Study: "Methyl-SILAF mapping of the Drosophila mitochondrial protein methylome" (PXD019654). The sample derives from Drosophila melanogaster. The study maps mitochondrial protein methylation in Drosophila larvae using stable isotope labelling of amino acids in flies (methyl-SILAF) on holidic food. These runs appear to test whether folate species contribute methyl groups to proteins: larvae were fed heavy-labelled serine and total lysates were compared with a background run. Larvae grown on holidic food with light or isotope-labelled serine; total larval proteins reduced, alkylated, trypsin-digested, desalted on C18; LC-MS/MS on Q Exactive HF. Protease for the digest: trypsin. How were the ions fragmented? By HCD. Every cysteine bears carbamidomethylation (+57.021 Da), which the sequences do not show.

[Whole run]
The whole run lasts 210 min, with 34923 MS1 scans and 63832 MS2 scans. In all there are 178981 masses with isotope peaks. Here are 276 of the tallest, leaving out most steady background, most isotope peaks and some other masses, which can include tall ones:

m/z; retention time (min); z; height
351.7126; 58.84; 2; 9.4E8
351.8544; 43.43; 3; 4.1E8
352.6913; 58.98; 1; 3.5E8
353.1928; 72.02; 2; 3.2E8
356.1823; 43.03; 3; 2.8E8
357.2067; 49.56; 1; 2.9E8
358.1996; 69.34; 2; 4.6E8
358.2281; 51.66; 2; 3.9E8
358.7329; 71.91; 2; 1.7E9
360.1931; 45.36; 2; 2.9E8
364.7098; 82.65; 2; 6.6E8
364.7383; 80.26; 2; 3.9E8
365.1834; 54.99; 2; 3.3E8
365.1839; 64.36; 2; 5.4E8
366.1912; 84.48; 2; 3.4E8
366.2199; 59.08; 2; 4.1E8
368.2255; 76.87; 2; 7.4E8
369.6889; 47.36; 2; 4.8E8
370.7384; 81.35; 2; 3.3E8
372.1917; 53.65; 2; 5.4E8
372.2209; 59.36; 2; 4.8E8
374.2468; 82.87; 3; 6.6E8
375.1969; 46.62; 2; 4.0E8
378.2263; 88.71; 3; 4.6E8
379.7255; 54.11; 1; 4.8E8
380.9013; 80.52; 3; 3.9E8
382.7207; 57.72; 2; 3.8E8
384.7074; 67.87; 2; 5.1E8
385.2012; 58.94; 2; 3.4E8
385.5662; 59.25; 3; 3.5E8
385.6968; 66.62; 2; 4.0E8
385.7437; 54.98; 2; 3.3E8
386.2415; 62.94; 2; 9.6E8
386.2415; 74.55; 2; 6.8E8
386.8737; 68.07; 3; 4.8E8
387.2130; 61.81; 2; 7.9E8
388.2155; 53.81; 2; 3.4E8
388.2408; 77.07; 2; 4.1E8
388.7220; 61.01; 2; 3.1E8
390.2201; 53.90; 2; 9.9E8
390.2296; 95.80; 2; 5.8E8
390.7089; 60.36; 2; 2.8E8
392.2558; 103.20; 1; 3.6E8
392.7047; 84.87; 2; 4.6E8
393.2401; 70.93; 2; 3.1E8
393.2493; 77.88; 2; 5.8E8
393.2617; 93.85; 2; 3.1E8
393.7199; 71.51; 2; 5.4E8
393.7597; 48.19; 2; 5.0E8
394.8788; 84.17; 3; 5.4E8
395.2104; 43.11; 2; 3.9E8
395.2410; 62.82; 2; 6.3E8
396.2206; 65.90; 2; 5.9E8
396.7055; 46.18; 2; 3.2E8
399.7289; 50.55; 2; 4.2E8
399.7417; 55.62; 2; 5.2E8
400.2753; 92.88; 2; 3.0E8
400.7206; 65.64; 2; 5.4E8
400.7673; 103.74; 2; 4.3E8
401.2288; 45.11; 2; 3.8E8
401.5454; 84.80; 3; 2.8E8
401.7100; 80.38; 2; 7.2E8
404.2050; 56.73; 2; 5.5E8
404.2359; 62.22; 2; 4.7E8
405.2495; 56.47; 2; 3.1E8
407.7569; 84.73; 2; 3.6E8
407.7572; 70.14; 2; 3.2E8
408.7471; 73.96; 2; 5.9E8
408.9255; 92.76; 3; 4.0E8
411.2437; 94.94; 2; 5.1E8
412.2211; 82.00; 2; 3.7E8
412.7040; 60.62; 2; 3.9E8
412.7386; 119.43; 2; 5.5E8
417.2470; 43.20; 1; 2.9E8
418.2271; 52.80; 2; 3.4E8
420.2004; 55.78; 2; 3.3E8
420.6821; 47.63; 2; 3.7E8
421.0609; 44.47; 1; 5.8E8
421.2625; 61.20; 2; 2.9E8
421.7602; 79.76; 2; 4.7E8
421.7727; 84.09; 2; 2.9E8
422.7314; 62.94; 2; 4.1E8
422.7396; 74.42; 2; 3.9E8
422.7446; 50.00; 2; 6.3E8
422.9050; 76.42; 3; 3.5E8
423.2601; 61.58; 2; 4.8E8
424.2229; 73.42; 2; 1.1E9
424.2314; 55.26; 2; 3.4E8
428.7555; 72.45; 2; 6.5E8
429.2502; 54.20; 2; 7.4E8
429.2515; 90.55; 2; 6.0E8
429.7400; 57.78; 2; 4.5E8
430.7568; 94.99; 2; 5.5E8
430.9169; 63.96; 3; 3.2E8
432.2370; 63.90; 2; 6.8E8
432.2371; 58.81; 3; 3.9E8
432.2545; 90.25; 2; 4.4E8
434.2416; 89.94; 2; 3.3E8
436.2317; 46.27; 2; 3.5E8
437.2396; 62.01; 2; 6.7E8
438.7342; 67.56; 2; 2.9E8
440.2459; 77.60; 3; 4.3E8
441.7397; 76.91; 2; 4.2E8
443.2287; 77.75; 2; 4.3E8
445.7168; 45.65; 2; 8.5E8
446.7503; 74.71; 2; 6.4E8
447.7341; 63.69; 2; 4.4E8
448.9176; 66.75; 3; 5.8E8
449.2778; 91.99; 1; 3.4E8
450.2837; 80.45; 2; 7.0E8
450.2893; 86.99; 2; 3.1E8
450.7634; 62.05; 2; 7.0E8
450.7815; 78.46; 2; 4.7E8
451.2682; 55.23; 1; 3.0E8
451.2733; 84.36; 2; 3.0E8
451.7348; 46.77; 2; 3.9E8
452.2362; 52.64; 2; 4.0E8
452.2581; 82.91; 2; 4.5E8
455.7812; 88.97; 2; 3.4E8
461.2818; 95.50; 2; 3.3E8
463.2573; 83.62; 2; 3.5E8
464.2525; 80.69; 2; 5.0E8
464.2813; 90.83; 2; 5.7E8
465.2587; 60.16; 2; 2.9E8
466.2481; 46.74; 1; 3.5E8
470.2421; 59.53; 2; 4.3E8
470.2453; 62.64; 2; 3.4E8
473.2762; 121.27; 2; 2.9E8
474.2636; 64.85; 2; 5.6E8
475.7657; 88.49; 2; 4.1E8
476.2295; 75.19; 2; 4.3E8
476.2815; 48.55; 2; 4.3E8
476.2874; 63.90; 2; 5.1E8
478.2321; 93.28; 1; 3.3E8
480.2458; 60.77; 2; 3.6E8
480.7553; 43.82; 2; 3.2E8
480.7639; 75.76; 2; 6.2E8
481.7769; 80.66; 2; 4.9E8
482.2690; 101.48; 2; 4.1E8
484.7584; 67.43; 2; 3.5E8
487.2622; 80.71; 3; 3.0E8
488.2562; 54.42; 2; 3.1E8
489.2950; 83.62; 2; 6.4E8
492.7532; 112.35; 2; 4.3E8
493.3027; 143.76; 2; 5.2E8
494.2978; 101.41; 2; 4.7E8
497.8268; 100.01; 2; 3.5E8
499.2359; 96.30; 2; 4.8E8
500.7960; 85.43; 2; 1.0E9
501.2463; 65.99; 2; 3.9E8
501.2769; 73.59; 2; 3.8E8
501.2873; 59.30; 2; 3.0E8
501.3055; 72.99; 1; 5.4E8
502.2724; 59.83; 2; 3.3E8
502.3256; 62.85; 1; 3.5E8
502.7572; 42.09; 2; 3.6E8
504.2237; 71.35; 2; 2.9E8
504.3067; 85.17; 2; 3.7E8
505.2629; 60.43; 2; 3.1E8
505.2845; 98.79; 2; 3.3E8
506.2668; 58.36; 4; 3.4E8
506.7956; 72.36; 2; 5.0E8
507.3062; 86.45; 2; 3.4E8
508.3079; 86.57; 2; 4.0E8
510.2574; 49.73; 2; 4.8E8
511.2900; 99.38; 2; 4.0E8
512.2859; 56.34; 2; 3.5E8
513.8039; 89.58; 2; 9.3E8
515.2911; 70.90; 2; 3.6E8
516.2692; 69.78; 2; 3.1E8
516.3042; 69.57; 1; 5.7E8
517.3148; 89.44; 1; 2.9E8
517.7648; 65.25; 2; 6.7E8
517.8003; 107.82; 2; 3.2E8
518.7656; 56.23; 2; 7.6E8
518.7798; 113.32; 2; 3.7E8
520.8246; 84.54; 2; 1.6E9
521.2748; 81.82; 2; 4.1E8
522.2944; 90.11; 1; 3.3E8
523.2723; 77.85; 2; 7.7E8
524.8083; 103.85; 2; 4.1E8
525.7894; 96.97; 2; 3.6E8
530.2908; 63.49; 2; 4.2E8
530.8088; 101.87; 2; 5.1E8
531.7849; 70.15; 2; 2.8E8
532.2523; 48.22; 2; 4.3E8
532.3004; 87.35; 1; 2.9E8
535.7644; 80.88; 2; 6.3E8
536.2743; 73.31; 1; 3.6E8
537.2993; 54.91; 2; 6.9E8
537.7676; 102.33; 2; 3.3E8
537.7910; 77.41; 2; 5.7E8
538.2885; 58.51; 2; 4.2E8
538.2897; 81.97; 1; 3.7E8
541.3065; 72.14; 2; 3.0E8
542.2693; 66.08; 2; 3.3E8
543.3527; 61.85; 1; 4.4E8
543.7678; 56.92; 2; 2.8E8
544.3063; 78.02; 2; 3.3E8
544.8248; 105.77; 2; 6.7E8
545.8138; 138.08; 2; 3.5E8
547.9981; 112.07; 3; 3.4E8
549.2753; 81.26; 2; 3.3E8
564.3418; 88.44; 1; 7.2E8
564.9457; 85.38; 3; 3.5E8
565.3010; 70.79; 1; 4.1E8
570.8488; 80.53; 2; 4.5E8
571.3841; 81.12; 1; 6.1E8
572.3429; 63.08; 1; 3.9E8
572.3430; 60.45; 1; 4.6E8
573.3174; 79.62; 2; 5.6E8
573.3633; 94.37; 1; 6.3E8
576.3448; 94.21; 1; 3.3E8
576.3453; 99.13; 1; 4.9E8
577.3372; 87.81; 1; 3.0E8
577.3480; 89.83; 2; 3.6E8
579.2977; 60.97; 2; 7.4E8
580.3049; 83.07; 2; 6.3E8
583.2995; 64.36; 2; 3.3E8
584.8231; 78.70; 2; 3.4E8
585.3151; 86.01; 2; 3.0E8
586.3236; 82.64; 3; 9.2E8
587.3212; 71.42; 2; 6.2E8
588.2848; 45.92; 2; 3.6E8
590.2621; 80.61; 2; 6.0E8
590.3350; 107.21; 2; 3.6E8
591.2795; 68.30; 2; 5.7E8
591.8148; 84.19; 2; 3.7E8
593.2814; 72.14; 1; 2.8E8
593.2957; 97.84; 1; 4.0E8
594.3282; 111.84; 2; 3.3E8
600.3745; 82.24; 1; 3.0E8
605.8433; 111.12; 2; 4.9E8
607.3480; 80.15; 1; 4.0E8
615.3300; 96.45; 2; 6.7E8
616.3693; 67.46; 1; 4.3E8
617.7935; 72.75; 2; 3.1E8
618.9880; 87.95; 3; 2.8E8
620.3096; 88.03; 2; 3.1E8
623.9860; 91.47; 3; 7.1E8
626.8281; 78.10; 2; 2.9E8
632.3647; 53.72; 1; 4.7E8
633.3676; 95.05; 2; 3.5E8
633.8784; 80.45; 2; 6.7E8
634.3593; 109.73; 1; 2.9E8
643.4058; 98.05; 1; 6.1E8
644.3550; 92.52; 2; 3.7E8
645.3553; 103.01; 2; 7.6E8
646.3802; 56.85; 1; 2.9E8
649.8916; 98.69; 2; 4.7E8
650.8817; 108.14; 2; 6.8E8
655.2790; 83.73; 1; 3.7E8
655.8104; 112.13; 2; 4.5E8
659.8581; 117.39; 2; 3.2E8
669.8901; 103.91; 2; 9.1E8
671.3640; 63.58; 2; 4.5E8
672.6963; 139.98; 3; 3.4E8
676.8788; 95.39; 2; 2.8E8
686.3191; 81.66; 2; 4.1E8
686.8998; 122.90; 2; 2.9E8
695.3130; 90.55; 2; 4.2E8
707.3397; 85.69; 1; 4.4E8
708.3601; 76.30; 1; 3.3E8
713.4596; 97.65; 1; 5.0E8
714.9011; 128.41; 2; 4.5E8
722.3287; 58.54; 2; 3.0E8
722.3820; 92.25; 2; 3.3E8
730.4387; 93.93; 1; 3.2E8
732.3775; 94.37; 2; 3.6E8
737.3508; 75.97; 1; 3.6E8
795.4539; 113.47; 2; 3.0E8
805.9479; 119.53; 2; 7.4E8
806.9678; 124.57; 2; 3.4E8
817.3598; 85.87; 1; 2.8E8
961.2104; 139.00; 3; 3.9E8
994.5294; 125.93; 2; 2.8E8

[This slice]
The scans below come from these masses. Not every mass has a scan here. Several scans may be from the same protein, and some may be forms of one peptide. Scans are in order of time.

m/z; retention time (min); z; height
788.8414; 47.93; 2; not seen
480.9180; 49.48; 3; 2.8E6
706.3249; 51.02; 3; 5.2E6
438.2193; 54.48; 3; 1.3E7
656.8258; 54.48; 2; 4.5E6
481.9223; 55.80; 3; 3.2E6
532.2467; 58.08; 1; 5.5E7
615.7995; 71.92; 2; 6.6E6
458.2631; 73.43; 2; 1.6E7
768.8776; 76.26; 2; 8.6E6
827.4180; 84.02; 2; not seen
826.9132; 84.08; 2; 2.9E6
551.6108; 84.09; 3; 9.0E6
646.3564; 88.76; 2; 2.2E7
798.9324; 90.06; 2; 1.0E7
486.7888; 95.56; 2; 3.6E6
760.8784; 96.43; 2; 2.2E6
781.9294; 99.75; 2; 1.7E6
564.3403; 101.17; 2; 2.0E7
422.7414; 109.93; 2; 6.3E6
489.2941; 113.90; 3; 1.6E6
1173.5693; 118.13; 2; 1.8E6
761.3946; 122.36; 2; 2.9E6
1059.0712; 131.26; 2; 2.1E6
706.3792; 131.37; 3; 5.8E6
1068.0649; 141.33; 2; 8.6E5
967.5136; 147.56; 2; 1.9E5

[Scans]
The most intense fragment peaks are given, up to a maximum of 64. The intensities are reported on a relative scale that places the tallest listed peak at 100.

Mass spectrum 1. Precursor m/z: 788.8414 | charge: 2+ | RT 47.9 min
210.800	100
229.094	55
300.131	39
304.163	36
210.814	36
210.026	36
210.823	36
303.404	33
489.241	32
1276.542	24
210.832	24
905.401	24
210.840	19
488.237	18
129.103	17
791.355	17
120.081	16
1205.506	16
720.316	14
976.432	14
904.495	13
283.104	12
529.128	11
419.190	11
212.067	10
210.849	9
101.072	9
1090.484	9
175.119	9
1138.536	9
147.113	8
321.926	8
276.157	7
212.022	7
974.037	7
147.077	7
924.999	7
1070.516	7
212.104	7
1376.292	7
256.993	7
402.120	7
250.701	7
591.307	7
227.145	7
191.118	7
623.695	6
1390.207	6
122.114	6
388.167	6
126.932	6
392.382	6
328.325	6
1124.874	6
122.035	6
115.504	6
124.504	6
Hits:
1) NNAADNANASDVDER as its M+1 isotope (0.99)
Fragment ions: [(175.12, "y1"), (212.07, "b2-NH3"), (229.09, "b2"), (283.10, "b3-NH3"), (300.13, "b3"), (304.16, "y2"), (419.19, "y3"), (720.32, "y6"), (791.36, "y7"), (905.40, "y8"), (976.43, "y9"), (1090.48, "y10"), (1205.51, "y11"), (1276.54, "y12")]

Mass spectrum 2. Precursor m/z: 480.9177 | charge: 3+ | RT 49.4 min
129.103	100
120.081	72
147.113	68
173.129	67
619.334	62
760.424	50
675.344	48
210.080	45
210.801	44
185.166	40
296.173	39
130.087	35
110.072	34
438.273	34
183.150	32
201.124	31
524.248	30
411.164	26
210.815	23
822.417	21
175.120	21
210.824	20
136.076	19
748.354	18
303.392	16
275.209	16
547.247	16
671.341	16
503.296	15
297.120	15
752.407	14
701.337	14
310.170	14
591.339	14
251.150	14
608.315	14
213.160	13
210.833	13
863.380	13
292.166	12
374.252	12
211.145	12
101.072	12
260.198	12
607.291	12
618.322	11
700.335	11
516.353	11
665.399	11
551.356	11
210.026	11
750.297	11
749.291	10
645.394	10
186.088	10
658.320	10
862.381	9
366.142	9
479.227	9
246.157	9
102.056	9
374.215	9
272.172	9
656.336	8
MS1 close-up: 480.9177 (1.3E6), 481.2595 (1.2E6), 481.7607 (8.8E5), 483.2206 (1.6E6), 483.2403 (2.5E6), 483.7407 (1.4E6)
Hits:
1) VERPHFGDEARK (0.99)
Fragment ions: [(102.06, "imm E"), (110.07, "imm H"), (120.08, "imm F"), (129.10, "y1-H2O"), (130.09, "y1-NH3"), (147.11, "y1"), (201.12, "a2"), (310.17, "b5 2+"), (374.25, "y3"), (503.30, "y4"), (591.34, "a5"), (618.32, "y5"), (619.33, "b5"), (658.32, "y6-NH3"), (671.34, "y11 2+"), (675.34, "y6"), (822.42, "y7")]

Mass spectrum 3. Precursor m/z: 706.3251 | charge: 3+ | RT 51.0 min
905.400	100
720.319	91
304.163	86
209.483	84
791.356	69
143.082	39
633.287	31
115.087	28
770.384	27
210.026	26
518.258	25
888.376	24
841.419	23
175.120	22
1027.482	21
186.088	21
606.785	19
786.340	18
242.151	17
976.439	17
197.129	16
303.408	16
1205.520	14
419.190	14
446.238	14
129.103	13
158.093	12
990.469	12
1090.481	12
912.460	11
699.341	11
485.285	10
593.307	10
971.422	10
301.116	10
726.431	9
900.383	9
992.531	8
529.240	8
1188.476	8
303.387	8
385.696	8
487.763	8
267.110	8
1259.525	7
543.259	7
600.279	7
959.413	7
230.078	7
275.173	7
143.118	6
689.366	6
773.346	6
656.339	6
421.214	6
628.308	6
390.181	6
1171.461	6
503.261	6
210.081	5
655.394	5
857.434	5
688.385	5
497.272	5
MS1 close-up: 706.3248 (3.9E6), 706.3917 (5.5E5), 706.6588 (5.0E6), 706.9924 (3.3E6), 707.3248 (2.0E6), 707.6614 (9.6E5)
Hits:
1) AAVGDKNNAADNANASDVDER (0.99)
Fragment ions: [(115.09, "a2"), (143.08, "b2"), (158.09, "y1-NH3"), (175.12, "y1"), (186.09, "int NA"), (230.08, "int DN"), (242.15, "b3"), (301.12, "int ADN"), (304.16, "y2"), (385.70, "b8 2+"), (419.19, "y3"), (421.21, "b9 2+"), (518.26, "y4"), (606.79, "b13 2+"), (633.29, "y5"), (656.34, "b7"), (720.32, "y6"), (770.38, "b8"), (773.35, "y7-H2O"), (791.36, "y7"), (841.42, "b9"), (888.38, "y8-NH3"), (905.40, "y8"), (912.46, "b10"), (959.41, "y9-NH3"), (976.44, "y9"), (1027.48, "b11"), (1090.48, "y10"), (1188.48, "y11-NH3"), (1205.52, "y11"), (1259.53, "y12-NH3")]

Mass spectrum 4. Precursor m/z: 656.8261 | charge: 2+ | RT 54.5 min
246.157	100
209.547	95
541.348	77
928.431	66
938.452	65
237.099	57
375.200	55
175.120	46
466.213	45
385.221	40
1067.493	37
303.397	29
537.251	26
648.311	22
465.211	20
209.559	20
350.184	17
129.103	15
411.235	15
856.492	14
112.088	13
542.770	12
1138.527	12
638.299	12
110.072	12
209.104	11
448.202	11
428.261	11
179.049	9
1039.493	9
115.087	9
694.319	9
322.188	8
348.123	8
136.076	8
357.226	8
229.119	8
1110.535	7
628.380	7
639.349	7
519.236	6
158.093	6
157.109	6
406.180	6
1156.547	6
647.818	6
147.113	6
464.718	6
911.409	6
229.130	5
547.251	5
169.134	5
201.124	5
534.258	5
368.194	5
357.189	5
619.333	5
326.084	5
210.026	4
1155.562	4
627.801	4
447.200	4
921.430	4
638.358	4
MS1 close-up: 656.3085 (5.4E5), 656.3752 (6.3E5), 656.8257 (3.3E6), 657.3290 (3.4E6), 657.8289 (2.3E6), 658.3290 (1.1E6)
Compared with scan 2, the neutral mass is about 128.09 Da lighter. Shared peaks include scan 2's b5. Moved by the same mass: scan 2's y3 to 246.16 (y2 here), y4 to 375.20 (y3 here), y6 to 547.25 (y5 here), y7 to 694.32 (y6 here).
Hits:
1) VERPHFGDEAR (0.99)
Fragment ions: [(110.07, "imm H"), (112.09, "imm R-NH3"), (157.11, "y1-H2O"), (158.09, "y1-NH3"), (175.12, "y1"), (201.12, "a2"), (229.12, "b2"), (229.13, "y2-NH3"), (246.16, "y2"), (357.19, "y3-H2O"), (357.23, "a3"), (368.19, "b3-NH3"), (375.20, "y3"), (385.22, "b3"), (464.72, "y8 2+"), (542.77, "y9 2+"), (547.25, "y5"), (619.33, "b5"), (647.82, "parent-H2O 2+"), (648.31, "parent-NH3 2+"), (694.32, "y6"), (911.41, "y8-NH3"), (921.43, "b8-NH3"), (928.43, "y8"), (938.45, "b8"), (1039.49, "a9"), (1067.49, "b9"), (1110.54, "a10"), (1138.53, "b10")]

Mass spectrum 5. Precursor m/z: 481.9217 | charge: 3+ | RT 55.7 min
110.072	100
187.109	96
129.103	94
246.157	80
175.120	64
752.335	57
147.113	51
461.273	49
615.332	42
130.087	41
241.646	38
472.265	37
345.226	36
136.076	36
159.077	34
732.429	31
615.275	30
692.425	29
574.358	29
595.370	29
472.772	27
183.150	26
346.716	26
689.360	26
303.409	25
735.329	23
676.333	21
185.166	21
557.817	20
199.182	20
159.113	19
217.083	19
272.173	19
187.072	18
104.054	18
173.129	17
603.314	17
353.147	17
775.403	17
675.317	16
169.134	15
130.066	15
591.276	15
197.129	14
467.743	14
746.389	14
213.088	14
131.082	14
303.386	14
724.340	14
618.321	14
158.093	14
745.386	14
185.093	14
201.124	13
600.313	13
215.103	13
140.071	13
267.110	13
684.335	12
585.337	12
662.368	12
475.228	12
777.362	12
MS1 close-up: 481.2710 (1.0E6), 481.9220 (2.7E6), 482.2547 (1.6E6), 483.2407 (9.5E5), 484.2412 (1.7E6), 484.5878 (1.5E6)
Hits:
1) DVDERHPLHGIR (0.99)
Fragment ions: [(110.07, "imm H"), (158.09, "y1-NH3"), (175.12, "y1"), (187.11, "a2"), (215.10, "b2"), (241.65, "y4 2+"), (345.23, "y3"), (346.72, "y6 2+"), (557.82, "y9 2+"), (595.37, "y5"), (615.28, "b5"), (615.33, "y10 2+"), (692.43, "y6"), (724.34, "a6"), (752.34, "b6")]

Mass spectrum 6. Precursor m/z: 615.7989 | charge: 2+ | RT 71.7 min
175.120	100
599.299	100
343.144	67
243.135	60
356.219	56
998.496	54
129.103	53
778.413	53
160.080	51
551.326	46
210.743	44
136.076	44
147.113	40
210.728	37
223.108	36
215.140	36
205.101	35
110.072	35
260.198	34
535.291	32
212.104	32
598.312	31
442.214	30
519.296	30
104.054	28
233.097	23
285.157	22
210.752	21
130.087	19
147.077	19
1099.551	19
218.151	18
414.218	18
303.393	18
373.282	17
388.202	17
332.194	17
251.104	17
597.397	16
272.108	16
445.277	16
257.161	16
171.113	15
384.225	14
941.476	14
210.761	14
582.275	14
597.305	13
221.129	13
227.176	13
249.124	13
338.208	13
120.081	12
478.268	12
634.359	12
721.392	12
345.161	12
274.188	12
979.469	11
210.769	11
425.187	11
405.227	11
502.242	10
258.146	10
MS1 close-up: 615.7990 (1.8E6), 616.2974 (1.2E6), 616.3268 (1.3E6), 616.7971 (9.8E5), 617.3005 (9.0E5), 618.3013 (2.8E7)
Hits:
1) MTGYGSVGPYAK (0.99)
Fragment ions: [(104.05, "imm M"), (129.10, "y1-H2O"), (130.09, "y1-NH3"), (136.08, "imm Y"), (147.11, "y1"), (205.10, "a2"), (218.15, "y2"), (233.10, "b2"), (272.11, "b3-H2O"), (478.27, "y4"), (535.29, "y5"), (634.36, "y6"), (721.39, "y7"), (778.41, "y8"), (941.48, "y9"), (998.50, "y10"), (1099.55, "y11")]

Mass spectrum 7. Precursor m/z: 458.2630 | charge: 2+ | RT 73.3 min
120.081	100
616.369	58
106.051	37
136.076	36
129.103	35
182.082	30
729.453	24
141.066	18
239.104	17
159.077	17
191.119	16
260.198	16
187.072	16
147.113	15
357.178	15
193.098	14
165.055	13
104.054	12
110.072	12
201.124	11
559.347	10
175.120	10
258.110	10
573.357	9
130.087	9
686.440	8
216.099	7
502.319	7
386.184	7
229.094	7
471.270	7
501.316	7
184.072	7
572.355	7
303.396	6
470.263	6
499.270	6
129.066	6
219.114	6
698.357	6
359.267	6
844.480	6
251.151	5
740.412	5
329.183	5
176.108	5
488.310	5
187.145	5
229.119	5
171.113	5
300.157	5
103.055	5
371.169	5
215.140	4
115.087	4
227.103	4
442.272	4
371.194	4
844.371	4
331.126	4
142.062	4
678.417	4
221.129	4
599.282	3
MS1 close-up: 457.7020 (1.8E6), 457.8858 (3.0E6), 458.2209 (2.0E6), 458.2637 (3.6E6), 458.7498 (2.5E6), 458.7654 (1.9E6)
Hits:
1) ADLGAEVIK (0.99)
Fragment ions: [(129.10, "y1-H2O"), (130.09, "y1-NH3"), (147.11, "y1"), (159.08, "a2"), (187.07, "b2"), (258.11, "int GAE"), (260.20, "y2"), (300.16, "b3"), (329.18, "a4"), (357.18, "b4"), (359.27, "y3"), (371.19, "int LGAE"), (488.31, "y4"), (559.35, "y5"), (616.37, "y6"), (729.45, "y7"), (844.48, "y8")]

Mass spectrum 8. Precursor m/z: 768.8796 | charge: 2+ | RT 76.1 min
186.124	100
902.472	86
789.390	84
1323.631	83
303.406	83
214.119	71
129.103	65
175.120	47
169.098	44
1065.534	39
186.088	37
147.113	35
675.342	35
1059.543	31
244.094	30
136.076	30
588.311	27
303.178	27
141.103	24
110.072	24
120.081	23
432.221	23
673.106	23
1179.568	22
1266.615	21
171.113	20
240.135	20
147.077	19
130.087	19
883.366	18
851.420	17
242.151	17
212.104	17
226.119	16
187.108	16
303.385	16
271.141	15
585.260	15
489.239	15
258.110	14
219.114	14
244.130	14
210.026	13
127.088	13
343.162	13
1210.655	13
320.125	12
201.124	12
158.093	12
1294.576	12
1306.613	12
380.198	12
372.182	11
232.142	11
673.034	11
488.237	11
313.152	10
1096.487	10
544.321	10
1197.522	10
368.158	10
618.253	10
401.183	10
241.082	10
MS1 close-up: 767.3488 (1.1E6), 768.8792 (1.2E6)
Hits:
1) NVGSNYLNSGVEAGR (0.99)
Fragment ions: [(136.08, "imm Y"), (158.09, "y1-NH3"), (175.12, "y1"), (186.12, "a2"), (214.12, "b2"), (226.12, "int VGS-H2O"), (232.14, "y2"), (244.13, "int VGS"), (258.11, "int EAG"), (271.14, "b3"), (303.18, "y3"), (432.22, "y4"), (588.31, "y6"), (618.25, "b6-NH3"), (675.34, "y7"), (789.39, "y8"), (902.47, "y9"), (1065.53, "y10"), (1266.62, "y12"), (1306.61, "y13-NH3"), (1323.63, "y13")]

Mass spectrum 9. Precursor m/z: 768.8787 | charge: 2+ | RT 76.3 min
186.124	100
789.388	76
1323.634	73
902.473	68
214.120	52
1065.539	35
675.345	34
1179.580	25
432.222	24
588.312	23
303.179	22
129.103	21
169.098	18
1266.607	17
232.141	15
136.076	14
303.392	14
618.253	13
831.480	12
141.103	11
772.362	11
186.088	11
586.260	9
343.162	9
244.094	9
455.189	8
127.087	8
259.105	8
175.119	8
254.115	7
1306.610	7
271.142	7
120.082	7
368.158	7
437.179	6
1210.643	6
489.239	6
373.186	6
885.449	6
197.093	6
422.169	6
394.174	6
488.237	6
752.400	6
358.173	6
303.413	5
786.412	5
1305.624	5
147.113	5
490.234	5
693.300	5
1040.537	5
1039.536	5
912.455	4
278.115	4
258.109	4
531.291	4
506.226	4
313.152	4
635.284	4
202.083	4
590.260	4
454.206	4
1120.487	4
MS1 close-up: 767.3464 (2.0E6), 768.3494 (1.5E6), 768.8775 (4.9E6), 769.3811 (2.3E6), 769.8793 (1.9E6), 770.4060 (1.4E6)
Same precursor as scan 8 and at about the same time. Recurring here: scan 8's y4, y6, y7, y8, y9, y10, y12 and y13.
Hits:
1) NVGSNYLNSGVEAGR (0.99)
Fragment ions: [(136.08, "imm Y"), (175.12, "y1"), (186.12, "a2"), (197.09, "b2-NH3"), (202.08, "int SN"), (214.12, "b2"), (232.14, "y2"), (254.12, "b3-NH3"), (258.11, "int EAG"), (259.11, "int GSN"), (271.14, "b3"), (278.12, "int NY"), (303.18, "y3"), (358.17, "b4"), (422.17, "int GSNY"), (432.22, "y4"), (454.21, "b5-H2O"), (455.19, "b5-NH3"), (531.29, "y5"), (588.31, "y6"), (618.25, "b6-NH3"), (635.28, "b6"), (675.35, "y7"), (772.36, "y8-NH3"), (789.39, "y8"), (885.45, "y9-NH3"), (902.47, "y9"), (1065.54, "y10"), (1179.58, "y11"), (1266.61, "y12"), (1305.62, "b13"), (1306.61, "y13-NH3"), (1323.63, "y13")]

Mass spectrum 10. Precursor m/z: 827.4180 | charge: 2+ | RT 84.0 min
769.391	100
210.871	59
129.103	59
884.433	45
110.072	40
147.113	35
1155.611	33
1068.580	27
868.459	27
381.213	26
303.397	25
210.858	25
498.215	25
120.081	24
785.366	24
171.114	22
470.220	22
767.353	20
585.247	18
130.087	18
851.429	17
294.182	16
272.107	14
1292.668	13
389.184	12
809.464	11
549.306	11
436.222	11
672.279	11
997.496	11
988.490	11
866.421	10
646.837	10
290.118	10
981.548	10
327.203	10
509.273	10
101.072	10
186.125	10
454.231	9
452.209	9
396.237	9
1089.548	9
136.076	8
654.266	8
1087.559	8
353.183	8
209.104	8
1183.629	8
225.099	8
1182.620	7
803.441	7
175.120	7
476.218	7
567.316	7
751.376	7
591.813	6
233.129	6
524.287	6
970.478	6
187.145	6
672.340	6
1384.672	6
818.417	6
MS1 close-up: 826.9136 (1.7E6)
Hits:
1) MGTAHSSIVPYQSFK as its M+1 isotope (0.99)
Fragment ions: [(101.07, "imm Q"), (110.07, "imm H"), (120.08, "imm F"), (129.10, "y1-H2O"), (130.09, "y1-NH3"), (136.08, "imm Y"), (147.11, "y1"), (209.10, "int AH"), (225.10, "int HS"), (272.11, "b3-H2O"), (290.12, "b3"), (294.18, "y2"), (381.21, "y3"), (389.18, "int PYQ"), (470.22, "a5"), (476.22, "int PYQS"), (498.22, "b5"), (509.27, "y4"), (585.25, "b6"), (646.84, "y11 2+"), (654.27, "b7-H2O"), (672.28, "b7"), (672.34, "y5"), (751.38, "y6-H2O"), (767.35, "b8-H2O"), (769.39, "y6"), (785.37, "b8"), (851.43, "y7-NH3"), (866.42, "b9-H2O"), (868.46, "y7"), (884.43, "b9"), (981.55, "y8"), (1068.58, "y9"), (1155.61, "y10"), (1292.67, "y11")]

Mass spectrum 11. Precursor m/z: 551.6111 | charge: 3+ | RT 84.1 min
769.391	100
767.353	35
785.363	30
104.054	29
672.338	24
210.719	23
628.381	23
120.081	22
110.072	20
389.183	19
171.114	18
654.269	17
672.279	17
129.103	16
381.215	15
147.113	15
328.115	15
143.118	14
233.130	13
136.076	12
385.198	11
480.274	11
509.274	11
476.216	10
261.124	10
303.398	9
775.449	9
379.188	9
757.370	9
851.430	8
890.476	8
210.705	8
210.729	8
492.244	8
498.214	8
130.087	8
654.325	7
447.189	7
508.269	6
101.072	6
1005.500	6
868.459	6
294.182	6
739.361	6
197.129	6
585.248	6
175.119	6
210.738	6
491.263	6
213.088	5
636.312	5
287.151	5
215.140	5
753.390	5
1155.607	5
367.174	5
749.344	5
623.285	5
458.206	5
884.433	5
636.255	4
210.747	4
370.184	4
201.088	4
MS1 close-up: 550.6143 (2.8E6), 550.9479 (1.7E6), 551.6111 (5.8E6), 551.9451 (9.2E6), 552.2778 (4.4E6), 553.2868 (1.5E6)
Hits:
1) MGTAHSSIVPYQSFK (0.99)
Fragment ions: [(101.07, "imm Q"), (104.05, "imm M"), (110.07, "imm H"), (120.08, "imm F"), (129.10, "y1-H2O"), (130.09, "y1-NH3"), (136.08, "imm Y"), (147.11, "y1"), (197.13, "int VP"), (233.13, "int PY-CO"), (261.12, "int PY"), (294.18, "y2"), (367.17, "int GTAH"), (381.22, "y3"), (385.20, "y6 2+"), (389.18, "int PYQ"), (476.22, "int PYQS"), (491.26, "y4-H2O"), (492.24, "y4-NH3"), (498.21, "b5"), (509.27, "y4"), (585.25, "b6"), (623.29, "int PYQSF"), (654.27, "b7-H2O"), (654.33, "y5-H2O"), (672.28, "b7"), (672.34, "y5"), (757.37, "a8"), (767.35, "b8-H2O"), (769.39, "y6"), (785.36, "b8"), (851.43, "y7-NH3"), (868.46, "y7"), (884.43, "b9"), (1155.61, "y10")]

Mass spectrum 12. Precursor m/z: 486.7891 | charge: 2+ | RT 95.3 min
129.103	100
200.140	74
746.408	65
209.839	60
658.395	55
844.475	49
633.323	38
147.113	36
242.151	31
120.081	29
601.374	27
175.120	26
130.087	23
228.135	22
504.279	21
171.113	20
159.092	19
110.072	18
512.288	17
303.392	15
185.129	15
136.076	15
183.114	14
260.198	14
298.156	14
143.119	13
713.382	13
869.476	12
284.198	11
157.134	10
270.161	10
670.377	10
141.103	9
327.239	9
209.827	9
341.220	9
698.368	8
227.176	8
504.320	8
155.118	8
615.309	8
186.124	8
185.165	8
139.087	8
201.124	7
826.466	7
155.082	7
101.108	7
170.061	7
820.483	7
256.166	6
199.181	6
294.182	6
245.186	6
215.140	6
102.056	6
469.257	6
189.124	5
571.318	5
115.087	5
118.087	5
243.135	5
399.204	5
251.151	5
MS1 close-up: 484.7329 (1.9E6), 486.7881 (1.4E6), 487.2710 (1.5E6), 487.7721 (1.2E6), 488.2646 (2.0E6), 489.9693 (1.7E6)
Hits:
1) KWGPPFLK (0.99)
Fragment ions: [(101.11, "a1"), (120.08, "imm F"), (129.10, "y1-H2O"), (130.09, "y1-NH3"), (147.11, "y1"), (159.09, "imm W"), (260.20, "y2"), (298.16, "b2-NH3"), (399.20, "int GPPF"), (469.26, "b4"), (504.32, "y4"), (601.37, "y5"), (658.40, "y6"), (713.38, "b6"), (826.47, "b7"), (844.48, "y7")]

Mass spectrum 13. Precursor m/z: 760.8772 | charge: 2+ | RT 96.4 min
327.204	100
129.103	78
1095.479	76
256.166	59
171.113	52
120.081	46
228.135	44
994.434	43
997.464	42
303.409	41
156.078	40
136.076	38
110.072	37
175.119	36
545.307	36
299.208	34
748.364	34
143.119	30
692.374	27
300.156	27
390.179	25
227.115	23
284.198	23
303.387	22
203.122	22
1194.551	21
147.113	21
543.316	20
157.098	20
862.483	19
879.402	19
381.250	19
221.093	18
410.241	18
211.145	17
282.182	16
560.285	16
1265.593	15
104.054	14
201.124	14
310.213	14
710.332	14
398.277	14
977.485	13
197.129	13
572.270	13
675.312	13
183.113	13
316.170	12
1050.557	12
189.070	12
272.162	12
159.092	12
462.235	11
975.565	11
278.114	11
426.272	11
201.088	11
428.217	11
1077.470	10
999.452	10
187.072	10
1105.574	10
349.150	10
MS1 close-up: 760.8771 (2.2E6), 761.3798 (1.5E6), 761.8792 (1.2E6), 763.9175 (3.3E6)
Hits:
1) VGVAVTDMSTGLYAH (0.99)
Fragment ions: [(104.05, "imm M"), (110.07, "imm H"), (129.10, "a2"), (136.08, "imm Y"), (143.12, "int VA-CO"), (156.08, "y1"), (157.10, "b2"), (171.11, "int VA"), (183.11, "int VT-H2O"), (201.12, "int VT"), (227.12, "y2"), (228.14, "int GVA"), (256.17, "b3"), (272.16, "int AVT"), (299.21, "a4"), (327.20, "b4"), (390.18, "y3"), (398.28, "a5"), (426.27, "b5"), (560.29, "y5"), (748.36, "y7"), (879.40, "y8"), (994.43, "y9"), (1077.47, "y10-H2O"), (1095.48, "y10"), (1194.55, "y11"), (1265.59, "y12")]

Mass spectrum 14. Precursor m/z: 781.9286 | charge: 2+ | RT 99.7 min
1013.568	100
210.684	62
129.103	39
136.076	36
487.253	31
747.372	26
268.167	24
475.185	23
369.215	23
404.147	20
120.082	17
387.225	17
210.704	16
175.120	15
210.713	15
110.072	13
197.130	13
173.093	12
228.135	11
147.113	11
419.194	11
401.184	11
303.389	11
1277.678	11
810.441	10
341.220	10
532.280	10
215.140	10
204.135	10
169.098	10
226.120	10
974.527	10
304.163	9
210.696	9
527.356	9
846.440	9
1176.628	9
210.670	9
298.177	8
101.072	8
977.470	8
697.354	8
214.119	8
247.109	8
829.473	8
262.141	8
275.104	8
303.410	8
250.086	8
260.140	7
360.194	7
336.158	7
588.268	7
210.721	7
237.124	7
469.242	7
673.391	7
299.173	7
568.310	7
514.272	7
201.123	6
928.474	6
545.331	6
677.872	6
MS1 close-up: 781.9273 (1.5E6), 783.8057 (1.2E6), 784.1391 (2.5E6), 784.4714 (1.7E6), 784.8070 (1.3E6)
Hits:
1) ATITYPSGVQVELGK (0.99)
Fragment ions: [(101.07, "imm Q"), (129.10, "y1-H2O"), (136.08, "imm Y"), (147.11, "y1"), (173.09, "b2"), (204.14, "y2"), (268.17, "b3-H2O"), (369.22, "b4-H2O"), (387.23, "b4"), (469.24, "int PSGVQ"), (532.28, "b5-H2O"), (545.33, "y5"), (568.31, "int PSGVQV"), (673.39, "y6"), (1013.57, "y10"), (1176.63, "y11"), (1277.68, "y12")]

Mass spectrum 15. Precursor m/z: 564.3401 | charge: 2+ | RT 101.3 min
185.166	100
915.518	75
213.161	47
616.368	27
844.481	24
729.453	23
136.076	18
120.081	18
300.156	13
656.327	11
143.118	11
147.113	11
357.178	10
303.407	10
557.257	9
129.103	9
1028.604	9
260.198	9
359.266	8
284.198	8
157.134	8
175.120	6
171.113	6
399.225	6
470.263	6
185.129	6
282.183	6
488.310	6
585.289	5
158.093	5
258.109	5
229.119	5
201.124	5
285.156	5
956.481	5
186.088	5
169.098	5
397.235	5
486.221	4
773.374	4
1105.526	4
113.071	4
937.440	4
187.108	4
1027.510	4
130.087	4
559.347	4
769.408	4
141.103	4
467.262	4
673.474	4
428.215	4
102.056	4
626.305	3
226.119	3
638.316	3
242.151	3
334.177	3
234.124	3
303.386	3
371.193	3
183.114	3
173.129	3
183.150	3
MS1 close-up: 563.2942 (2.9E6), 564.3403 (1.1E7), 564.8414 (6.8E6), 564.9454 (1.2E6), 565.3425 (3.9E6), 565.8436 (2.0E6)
Compared with scan 7, this peptide measures about 212.15 Da heavier. The peaks in common include scan 7's y1, y2, y3, y4, y5, y6, y7 and y8. Moved by the same mass: scan 7's b2 to 399.23 (b4 here).
Hits:
1) VLADLGAEVIK (0.99)
Fragment ions: [(102.06, "imm E"), (129.10, "y1-H2O"), (130.09, "y1-NH3"), (143.12, "int LG-CO"), (147.11, "y1"), (157.13, "int LA-CO"), (171.11, "int LG"), (185.13, "int LA"), (185.17, "a2"), (201.12, "int DL-CO"), (213.16, "b2"), (229.12, "int DL"), (242.15, "int LGA"), (258.11, "int GAE"), (260.20, "y2"), (284.20, "b3"), (300.16, "int LAD"), (357.18, "int ADLG"), (359.27, "y3"), (371.19, "int LGAE"), (399.23, "b4"), (488.31, "y4"), (559.35, "y5"), (616.37, "y6"), (729.45, "y7"), (769.41, "b8"), (844.48, "y8"), (915.52, "y9"), (1028.60, "y10")]

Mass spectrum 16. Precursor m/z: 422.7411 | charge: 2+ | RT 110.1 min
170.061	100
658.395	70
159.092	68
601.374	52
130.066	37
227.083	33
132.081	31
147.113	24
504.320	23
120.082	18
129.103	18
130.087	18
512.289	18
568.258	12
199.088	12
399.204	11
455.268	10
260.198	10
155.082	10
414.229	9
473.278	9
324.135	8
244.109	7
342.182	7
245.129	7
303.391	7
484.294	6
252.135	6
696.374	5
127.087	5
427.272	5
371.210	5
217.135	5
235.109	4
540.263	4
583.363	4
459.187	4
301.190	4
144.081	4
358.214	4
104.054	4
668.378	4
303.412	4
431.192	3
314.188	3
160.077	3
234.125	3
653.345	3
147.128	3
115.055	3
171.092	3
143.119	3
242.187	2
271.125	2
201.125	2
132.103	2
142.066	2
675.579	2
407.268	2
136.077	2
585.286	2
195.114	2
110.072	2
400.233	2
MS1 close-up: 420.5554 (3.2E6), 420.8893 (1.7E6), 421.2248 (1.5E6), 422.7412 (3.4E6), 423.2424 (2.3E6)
Compared with scan 12, the neutral mass is about 128.10 Da lighter. Shared peaks include that scan's y1, y2, y4, y5 and y6. Shifted by that mass: scan 12's b6 to 585.29 (b5 here).
Hits:
1) WGPPFLK (0.99)
Fragment ions: [(120.08, "imm F"), (127.09, "int GP-CO"), (129.10, "y1-H2O"), (130.09, "y1-NH3"), (147.11, "y1"), (155.08, "int GP"), (159.09, "imm W"), (195.11, "int PP"), (217.14, "int PF-CO"), (242.19, "y2-H2O"), (244.11, "b2"), (245.13, "int PF"), (252.14, "int GPP"), (260.20, "y2"), (301.19, "y5 2+"), (342.18, "int PPF"), (358.21, "int PFL"), (399.20, "int GPPF"), (407.27, "y3"), (414.23, "parent-NH3 2+"), (455.27, "int PPFL"), (504.32, "y4"), (585.29, "b5"), (601.37, "y5"), (658.40, "y6")]

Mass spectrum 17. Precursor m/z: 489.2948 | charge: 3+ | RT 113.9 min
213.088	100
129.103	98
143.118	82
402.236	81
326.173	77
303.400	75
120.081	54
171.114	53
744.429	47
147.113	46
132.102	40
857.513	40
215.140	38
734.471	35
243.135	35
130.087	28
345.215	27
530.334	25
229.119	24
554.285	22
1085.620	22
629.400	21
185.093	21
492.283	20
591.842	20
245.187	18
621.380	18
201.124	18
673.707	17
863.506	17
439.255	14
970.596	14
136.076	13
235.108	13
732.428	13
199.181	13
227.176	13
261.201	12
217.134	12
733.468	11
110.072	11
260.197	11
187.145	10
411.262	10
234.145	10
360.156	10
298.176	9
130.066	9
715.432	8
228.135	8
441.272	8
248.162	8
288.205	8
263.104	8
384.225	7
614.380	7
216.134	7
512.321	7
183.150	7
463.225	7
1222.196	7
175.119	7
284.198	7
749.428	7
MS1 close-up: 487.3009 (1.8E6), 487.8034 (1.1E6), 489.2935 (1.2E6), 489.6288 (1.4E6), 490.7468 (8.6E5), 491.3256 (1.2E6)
Hits:
1) GIIPDIIDVKPASK (0.99)
Fragment ions: [(129.10, "y1-H2O"), (130.09, "y1-NH3"), (143.12, "a2"), (147.11, "y1"), (171.11, "b2"), (216.13, "y2-H2O"), (234.15, "y2"), (284.20, "b3"), (326.17, "int IPD"), (384.23, "y4-H2O"), (402.24, "y4"), (439.26, "int IIPD"), (441.27, "int IIDV"), (512.32, "y5-H2O"), (530.33, "y5"), (554.29, "int PDIID"), (591.84, "y11 2+"), (629.40, "y6"), (744.43, "y7"), (857.51, "y8"), (970.60, "y9"), (1085.62, "y10")]

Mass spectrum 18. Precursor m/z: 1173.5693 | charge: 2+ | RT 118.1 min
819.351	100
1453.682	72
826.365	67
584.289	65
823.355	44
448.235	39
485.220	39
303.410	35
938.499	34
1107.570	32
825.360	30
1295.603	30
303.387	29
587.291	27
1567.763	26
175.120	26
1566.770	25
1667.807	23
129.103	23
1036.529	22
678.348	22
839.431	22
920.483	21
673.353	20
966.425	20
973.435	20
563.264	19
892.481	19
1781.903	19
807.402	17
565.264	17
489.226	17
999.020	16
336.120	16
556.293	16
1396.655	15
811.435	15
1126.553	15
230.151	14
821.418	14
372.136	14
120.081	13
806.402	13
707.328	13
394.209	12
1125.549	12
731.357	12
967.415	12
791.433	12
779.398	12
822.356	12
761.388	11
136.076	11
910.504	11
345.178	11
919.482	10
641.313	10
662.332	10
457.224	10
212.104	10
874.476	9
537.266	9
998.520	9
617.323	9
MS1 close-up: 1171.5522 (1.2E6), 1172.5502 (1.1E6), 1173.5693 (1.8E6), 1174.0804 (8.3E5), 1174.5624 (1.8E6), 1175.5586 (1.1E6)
Hits:
1) TKDGYLTLGTGSDVQFVDLCR as its M+1 isotope (0.90)
Fragment ions: [(120.08, "imm F"), (136.08, "imm Y"), (175.12, "y1"), (230.15, "b2"), (336.12, "int DGY"), (345.18, "b3"), (448.24, "y3"), (537.27, "a5"), (563.26, "y4"), (565.26, "b5"), (662.33, "y5"), (678.35, "b6"), (761.39, "b7-H2O"), (779.40, "b7"), (874.48, "b8-H2O"), (892.48, "b8"), (1036.53, "y8"), (1107.57, "b11"), (1295.60, "y11"), (1396.66, "y12"), (1453.68, "y13"), (1566.77, "y14"), (1567.76, "y14 isotope"), (1667.81, "y15")]

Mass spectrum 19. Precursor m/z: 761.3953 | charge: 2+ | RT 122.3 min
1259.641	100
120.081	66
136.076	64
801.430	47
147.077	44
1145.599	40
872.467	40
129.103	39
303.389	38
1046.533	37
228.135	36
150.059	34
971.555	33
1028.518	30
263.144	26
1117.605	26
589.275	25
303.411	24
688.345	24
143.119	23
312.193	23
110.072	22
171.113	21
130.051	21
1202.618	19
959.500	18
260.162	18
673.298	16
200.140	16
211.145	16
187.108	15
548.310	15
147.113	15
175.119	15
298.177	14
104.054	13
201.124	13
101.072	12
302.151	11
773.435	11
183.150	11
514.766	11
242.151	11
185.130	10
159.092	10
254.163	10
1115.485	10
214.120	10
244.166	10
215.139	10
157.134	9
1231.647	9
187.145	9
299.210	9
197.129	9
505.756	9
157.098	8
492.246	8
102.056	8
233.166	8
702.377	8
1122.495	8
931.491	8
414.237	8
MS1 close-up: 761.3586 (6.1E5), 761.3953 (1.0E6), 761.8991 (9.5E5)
Hits:
1) RPGYDVIASSVGGLM (0.99)
Fragment ions: [(104.05, "imm M"), (129.10, "int VG-CO"), (136.08, "imm Y"), (143.12, "int GL-CO"), (150.06, "y1"), (157.10, "int VG"), (157.13, "int IA-CO"), (171.11, "int GL"), (185.13, "int IA"), (187.11, "int SV"), (214.12, "int VGG"), (228.14, "int GGL"), (254.16, "b2"), (263.14, "y2"), (514.77, "b10-H2O 2+"), (589.28, "b5"), (688.35, "b6"), (773.44, "a7"), (801.43, "b7"), (872.47, "b8"), (959.50, "b9"), (1028.52, "b10-H2O"), (1046.53, "b10"), (1117.61, "a11"), (1145.60, "b11"), (1202.62, "b12"), (1231.65, "a13"), (1259.64, "b13")]

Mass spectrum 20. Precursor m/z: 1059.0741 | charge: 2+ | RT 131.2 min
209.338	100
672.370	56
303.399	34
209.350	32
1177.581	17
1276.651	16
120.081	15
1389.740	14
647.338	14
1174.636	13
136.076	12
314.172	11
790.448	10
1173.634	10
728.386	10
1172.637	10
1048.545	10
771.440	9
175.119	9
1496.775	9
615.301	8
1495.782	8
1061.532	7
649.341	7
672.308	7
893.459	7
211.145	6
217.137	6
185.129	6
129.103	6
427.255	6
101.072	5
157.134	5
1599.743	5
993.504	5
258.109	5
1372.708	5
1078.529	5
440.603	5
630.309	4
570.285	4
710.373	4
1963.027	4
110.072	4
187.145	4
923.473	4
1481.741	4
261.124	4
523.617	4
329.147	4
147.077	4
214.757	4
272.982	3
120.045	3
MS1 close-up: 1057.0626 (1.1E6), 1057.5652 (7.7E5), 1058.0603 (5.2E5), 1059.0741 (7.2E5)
Hits:
1) LAEISDVLVENYVPGTLER (0.90)
Fragment ions: [(136.08, "imm Y"), (157.13, "a2"), (175.12, "y1"), (185.13, "b2"), (314.17, "b3"), (427.26, "b4"), (672.37, "y6"), (710.37, "b7-H2O"), (728.39, "b7"), (771.44, "y7"), (993.50, "y18-H2O 2+"), (1048.55, "y9"), (1177.58, "y10"), (1276.65, "y11"), (1372.71, "y12-NH3"), (1389.74, "y12")]

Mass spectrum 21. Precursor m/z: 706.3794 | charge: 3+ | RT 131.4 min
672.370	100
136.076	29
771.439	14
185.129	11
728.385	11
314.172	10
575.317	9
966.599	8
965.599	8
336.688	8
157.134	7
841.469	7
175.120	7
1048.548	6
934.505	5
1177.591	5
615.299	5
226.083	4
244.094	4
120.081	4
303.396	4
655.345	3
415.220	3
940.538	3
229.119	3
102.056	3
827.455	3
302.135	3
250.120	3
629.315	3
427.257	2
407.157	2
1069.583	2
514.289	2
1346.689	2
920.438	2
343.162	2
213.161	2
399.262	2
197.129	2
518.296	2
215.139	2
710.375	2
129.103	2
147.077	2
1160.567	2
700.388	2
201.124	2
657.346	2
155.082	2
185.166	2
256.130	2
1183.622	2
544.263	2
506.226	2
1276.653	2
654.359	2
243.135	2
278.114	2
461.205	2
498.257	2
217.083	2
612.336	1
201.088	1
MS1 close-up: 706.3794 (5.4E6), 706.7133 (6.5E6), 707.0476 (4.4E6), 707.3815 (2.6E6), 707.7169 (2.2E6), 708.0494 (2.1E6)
Same neutral mass as scan 20, at another charge and at about the same time. The peaks in common include scan 20's b4, b7, y1, y6, y7, y9, y10 and y11.
Hits:
1) LAEISDVLVENYVPGTLER (0.99)
Fragment ions: [(102.06, "imm E"), (136.08, "imm Y"), (155.08, "int PG"), (157.13, "a2"), (175.12, "y1"), (185.13, "b2"), (185.17, "int VL-CO"), (197.13, "int VP"), (201.09, "int AE"), (201.12, "int IS"), (213.16, "int VL"), (215.14, "int TL"), (226.08, "int EN-H2O"), (229.12, "int VE"), (243.14, "int EI"), (244.09, "int EN"), (250.12, "int NY-CO"), (256.13, "int PGT"), (278.11, "int NY"), (302.14, "int SDV"), (314.17, "b3"), (336.69, "y6 2+"), (343.16, "int VEN"), (399.26, "a4"), (407.16, "int ENY"), (415.22, "int ISDV"), (427.26, "b4"), (498.26, "int PGTLE"), (506.23, "int VENY"), (514.29, "b5"), (518.30, "y4"), (575.32, "y5"), (629.32, "b6"), (654.36, "y6-H2O"), (655.35, "y6-NH3"), (672.37, "y6"), (700.39, "a7"), (710.38, "b7-H2O"), (728.39, "b7"), (771.44, "y7"), (841.47, "b8"), (934.51, "y8"), (940.54, "b9"), (1048.55, "y9"), (1069.58, "b10"), (1160.57, "y10-NH3"), (1177.59, "y10"), (1183.62, "b11"), (1276.65, "y11"), (1346.69, "b12")]

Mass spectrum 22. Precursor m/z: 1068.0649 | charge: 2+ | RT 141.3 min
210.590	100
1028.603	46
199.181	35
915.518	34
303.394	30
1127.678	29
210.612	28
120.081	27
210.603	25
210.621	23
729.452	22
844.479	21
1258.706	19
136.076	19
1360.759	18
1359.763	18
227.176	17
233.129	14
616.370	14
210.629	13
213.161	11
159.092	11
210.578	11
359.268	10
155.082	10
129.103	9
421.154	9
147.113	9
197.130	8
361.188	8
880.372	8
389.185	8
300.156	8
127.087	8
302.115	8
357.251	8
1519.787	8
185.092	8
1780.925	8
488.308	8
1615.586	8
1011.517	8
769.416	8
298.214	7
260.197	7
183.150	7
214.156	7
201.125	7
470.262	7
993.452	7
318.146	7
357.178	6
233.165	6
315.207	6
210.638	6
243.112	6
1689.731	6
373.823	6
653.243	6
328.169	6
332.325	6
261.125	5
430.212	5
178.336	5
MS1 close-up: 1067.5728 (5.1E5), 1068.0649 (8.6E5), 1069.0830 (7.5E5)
Hits:
1) IIAGPYCTMVLADLGAEVIK as its M+1 isotope (0.90)
Fragment ions: [(129.10, "y1-H2O"), (136.08, "imm Y"), (147.11, "y1"), (199.18, "a2"), (227.18, "b2"), (260.20, "y2"), (298.21, "b3"), (300.16, "int LAD"), (318.15, "int GPY"), (357.18, "int ADLG"), (359.27, "y3"), (389.19, "int AGPY"), (421.15, "int PYC"), (488.31, "y4"), (616.37, "y6"), (653.24, "int PYCTM"), (729.45, "y7"), (844.48, "y8"), (915.52, "y9"), (1028.60, "y10"), (1127.68, "y11"), (1258.71, "y12"), (1359.76, "y13"), (1360.76, "y13 isotope"), (1519.79, "y14")]

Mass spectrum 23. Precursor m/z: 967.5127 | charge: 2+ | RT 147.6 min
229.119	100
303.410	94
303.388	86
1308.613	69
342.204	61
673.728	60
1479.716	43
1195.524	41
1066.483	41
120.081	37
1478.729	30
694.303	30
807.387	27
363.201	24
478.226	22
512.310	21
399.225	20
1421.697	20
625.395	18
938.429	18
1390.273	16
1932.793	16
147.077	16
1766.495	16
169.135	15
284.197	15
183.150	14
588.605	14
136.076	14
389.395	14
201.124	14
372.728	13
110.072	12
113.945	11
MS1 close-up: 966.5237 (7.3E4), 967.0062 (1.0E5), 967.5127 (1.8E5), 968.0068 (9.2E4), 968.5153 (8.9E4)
Hits:
1) VELLGILEQMLSEDTSR as its M+1 isotope (0.90)
Fragment ions: [(201.12, "a2"), (229.12, "b2"), (284.20, "int LLG"), (342.20, "b3"), (363.20, "y3"), (478.23, "y4"), (512.31, "b5"), (625.40, "b6"), (694.30, "y6"), (807.39, "y7"), (938.43, "y8"), (1066.48, "y9"), (1195.52, "y10"), (1308.61, "y11"), (1421.70, "y12"), (1478.73, "y13")]

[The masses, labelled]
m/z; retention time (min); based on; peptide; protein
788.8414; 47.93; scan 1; NNAADNANASDVDER as its M+1 isotope; LP04613p (Q9VDL4)
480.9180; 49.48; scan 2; VERPHFGDEARK; LP04613p (Q9VDL4)
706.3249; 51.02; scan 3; AAVGDKNNAADNANASDVDER; LP04613p (Q9VDL4)
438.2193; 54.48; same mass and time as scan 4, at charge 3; VERPHFGDEAR; LP04613p (Q9VDL4)
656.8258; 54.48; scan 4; VERPHFGDEAR; LP04613p (Q9VDL4)
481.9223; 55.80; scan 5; DVDERHPLHGIR; LP04613p (Q9VDL4)
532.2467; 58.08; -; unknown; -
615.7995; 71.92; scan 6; MTGYGSVGPYAK; LP04613p (Q9VDL4)
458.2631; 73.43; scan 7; ADLGAEVIK; LP04613p (Q9VDL4)
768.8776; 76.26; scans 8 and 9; NVGSNYLNSGVEAGR; LP04613p (Q9VDL4)
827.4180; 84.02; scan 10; MGTAHSSIVPYQSFK as its M+1 isotope; LP04613p (Q9VDL4)
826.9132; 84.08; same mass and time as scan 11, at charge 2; MGTAHSSIVPYQSFK; LP04613p (Q9VDL4)
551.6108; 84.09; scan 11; MGTAHSSIVPYQSFK; LP04613p (Q9VDL4)
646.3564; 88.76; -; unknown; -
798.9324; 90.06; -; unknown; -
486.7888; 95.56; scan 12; KWGPPFLK; LP04613p (Q9VDL4)
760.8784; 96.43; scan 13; VGVAVTDMSTGLYAH; LP04613p (Q9VDL4)
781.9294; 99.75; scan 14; ATITYPSGVQVELGK; Pebp1
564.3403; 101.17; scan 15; VLADLGAEVIK; LP04613p (Q9VDL4)
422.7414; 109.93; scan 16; WGPPFLK; LP04613p (Q9VDL4)
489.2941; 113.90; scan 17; GIIPDIIDVKPASK; Pebp1
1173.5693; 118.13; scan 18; TKDGYLTLGTGSDVQFVDLCR as its M+1 isotope; LP04613p (Q9VDL4)
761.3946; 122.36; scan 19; RPGYDVIASSVGGLM; LP04613p (Q9VDL4)
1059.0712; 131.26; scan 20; LAEISDVLVENYVPGTLER; LP04613p (Q9VDL4)
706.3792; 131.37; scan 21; LAEISDVLVENYVPGTLER; LP04613p (Q9VDL4)
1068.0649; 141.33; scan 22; IIAGPYCTMVLADLGAEVIK as its M+1 isotope; LP04613p (Q9VDL4)
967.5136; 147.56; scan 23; VELLGILEQMLSEDTSR as its M+1 isotope; LP04613p (Q9VDL4)

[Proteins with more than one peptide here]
- Scans 1, 2, 3, 4, 5, 6, 7, 8, 9, 10, 11, 12, 13, 15, 16, 18, 19, 20, 21, 22 and 23: 18 peptides of LP04613p (Dmel\CG10877, Q9VDL4). These scans cover residues 26-53, 60-98, 130-148, 168-194, 207-221, 254-304 and 328-344 of its 441 residues.
- Scans 14 and 17: 2 peptides of LP12095p (Pebp1, Q9VD01). These scans cover residues 5-33 of its 176 residues.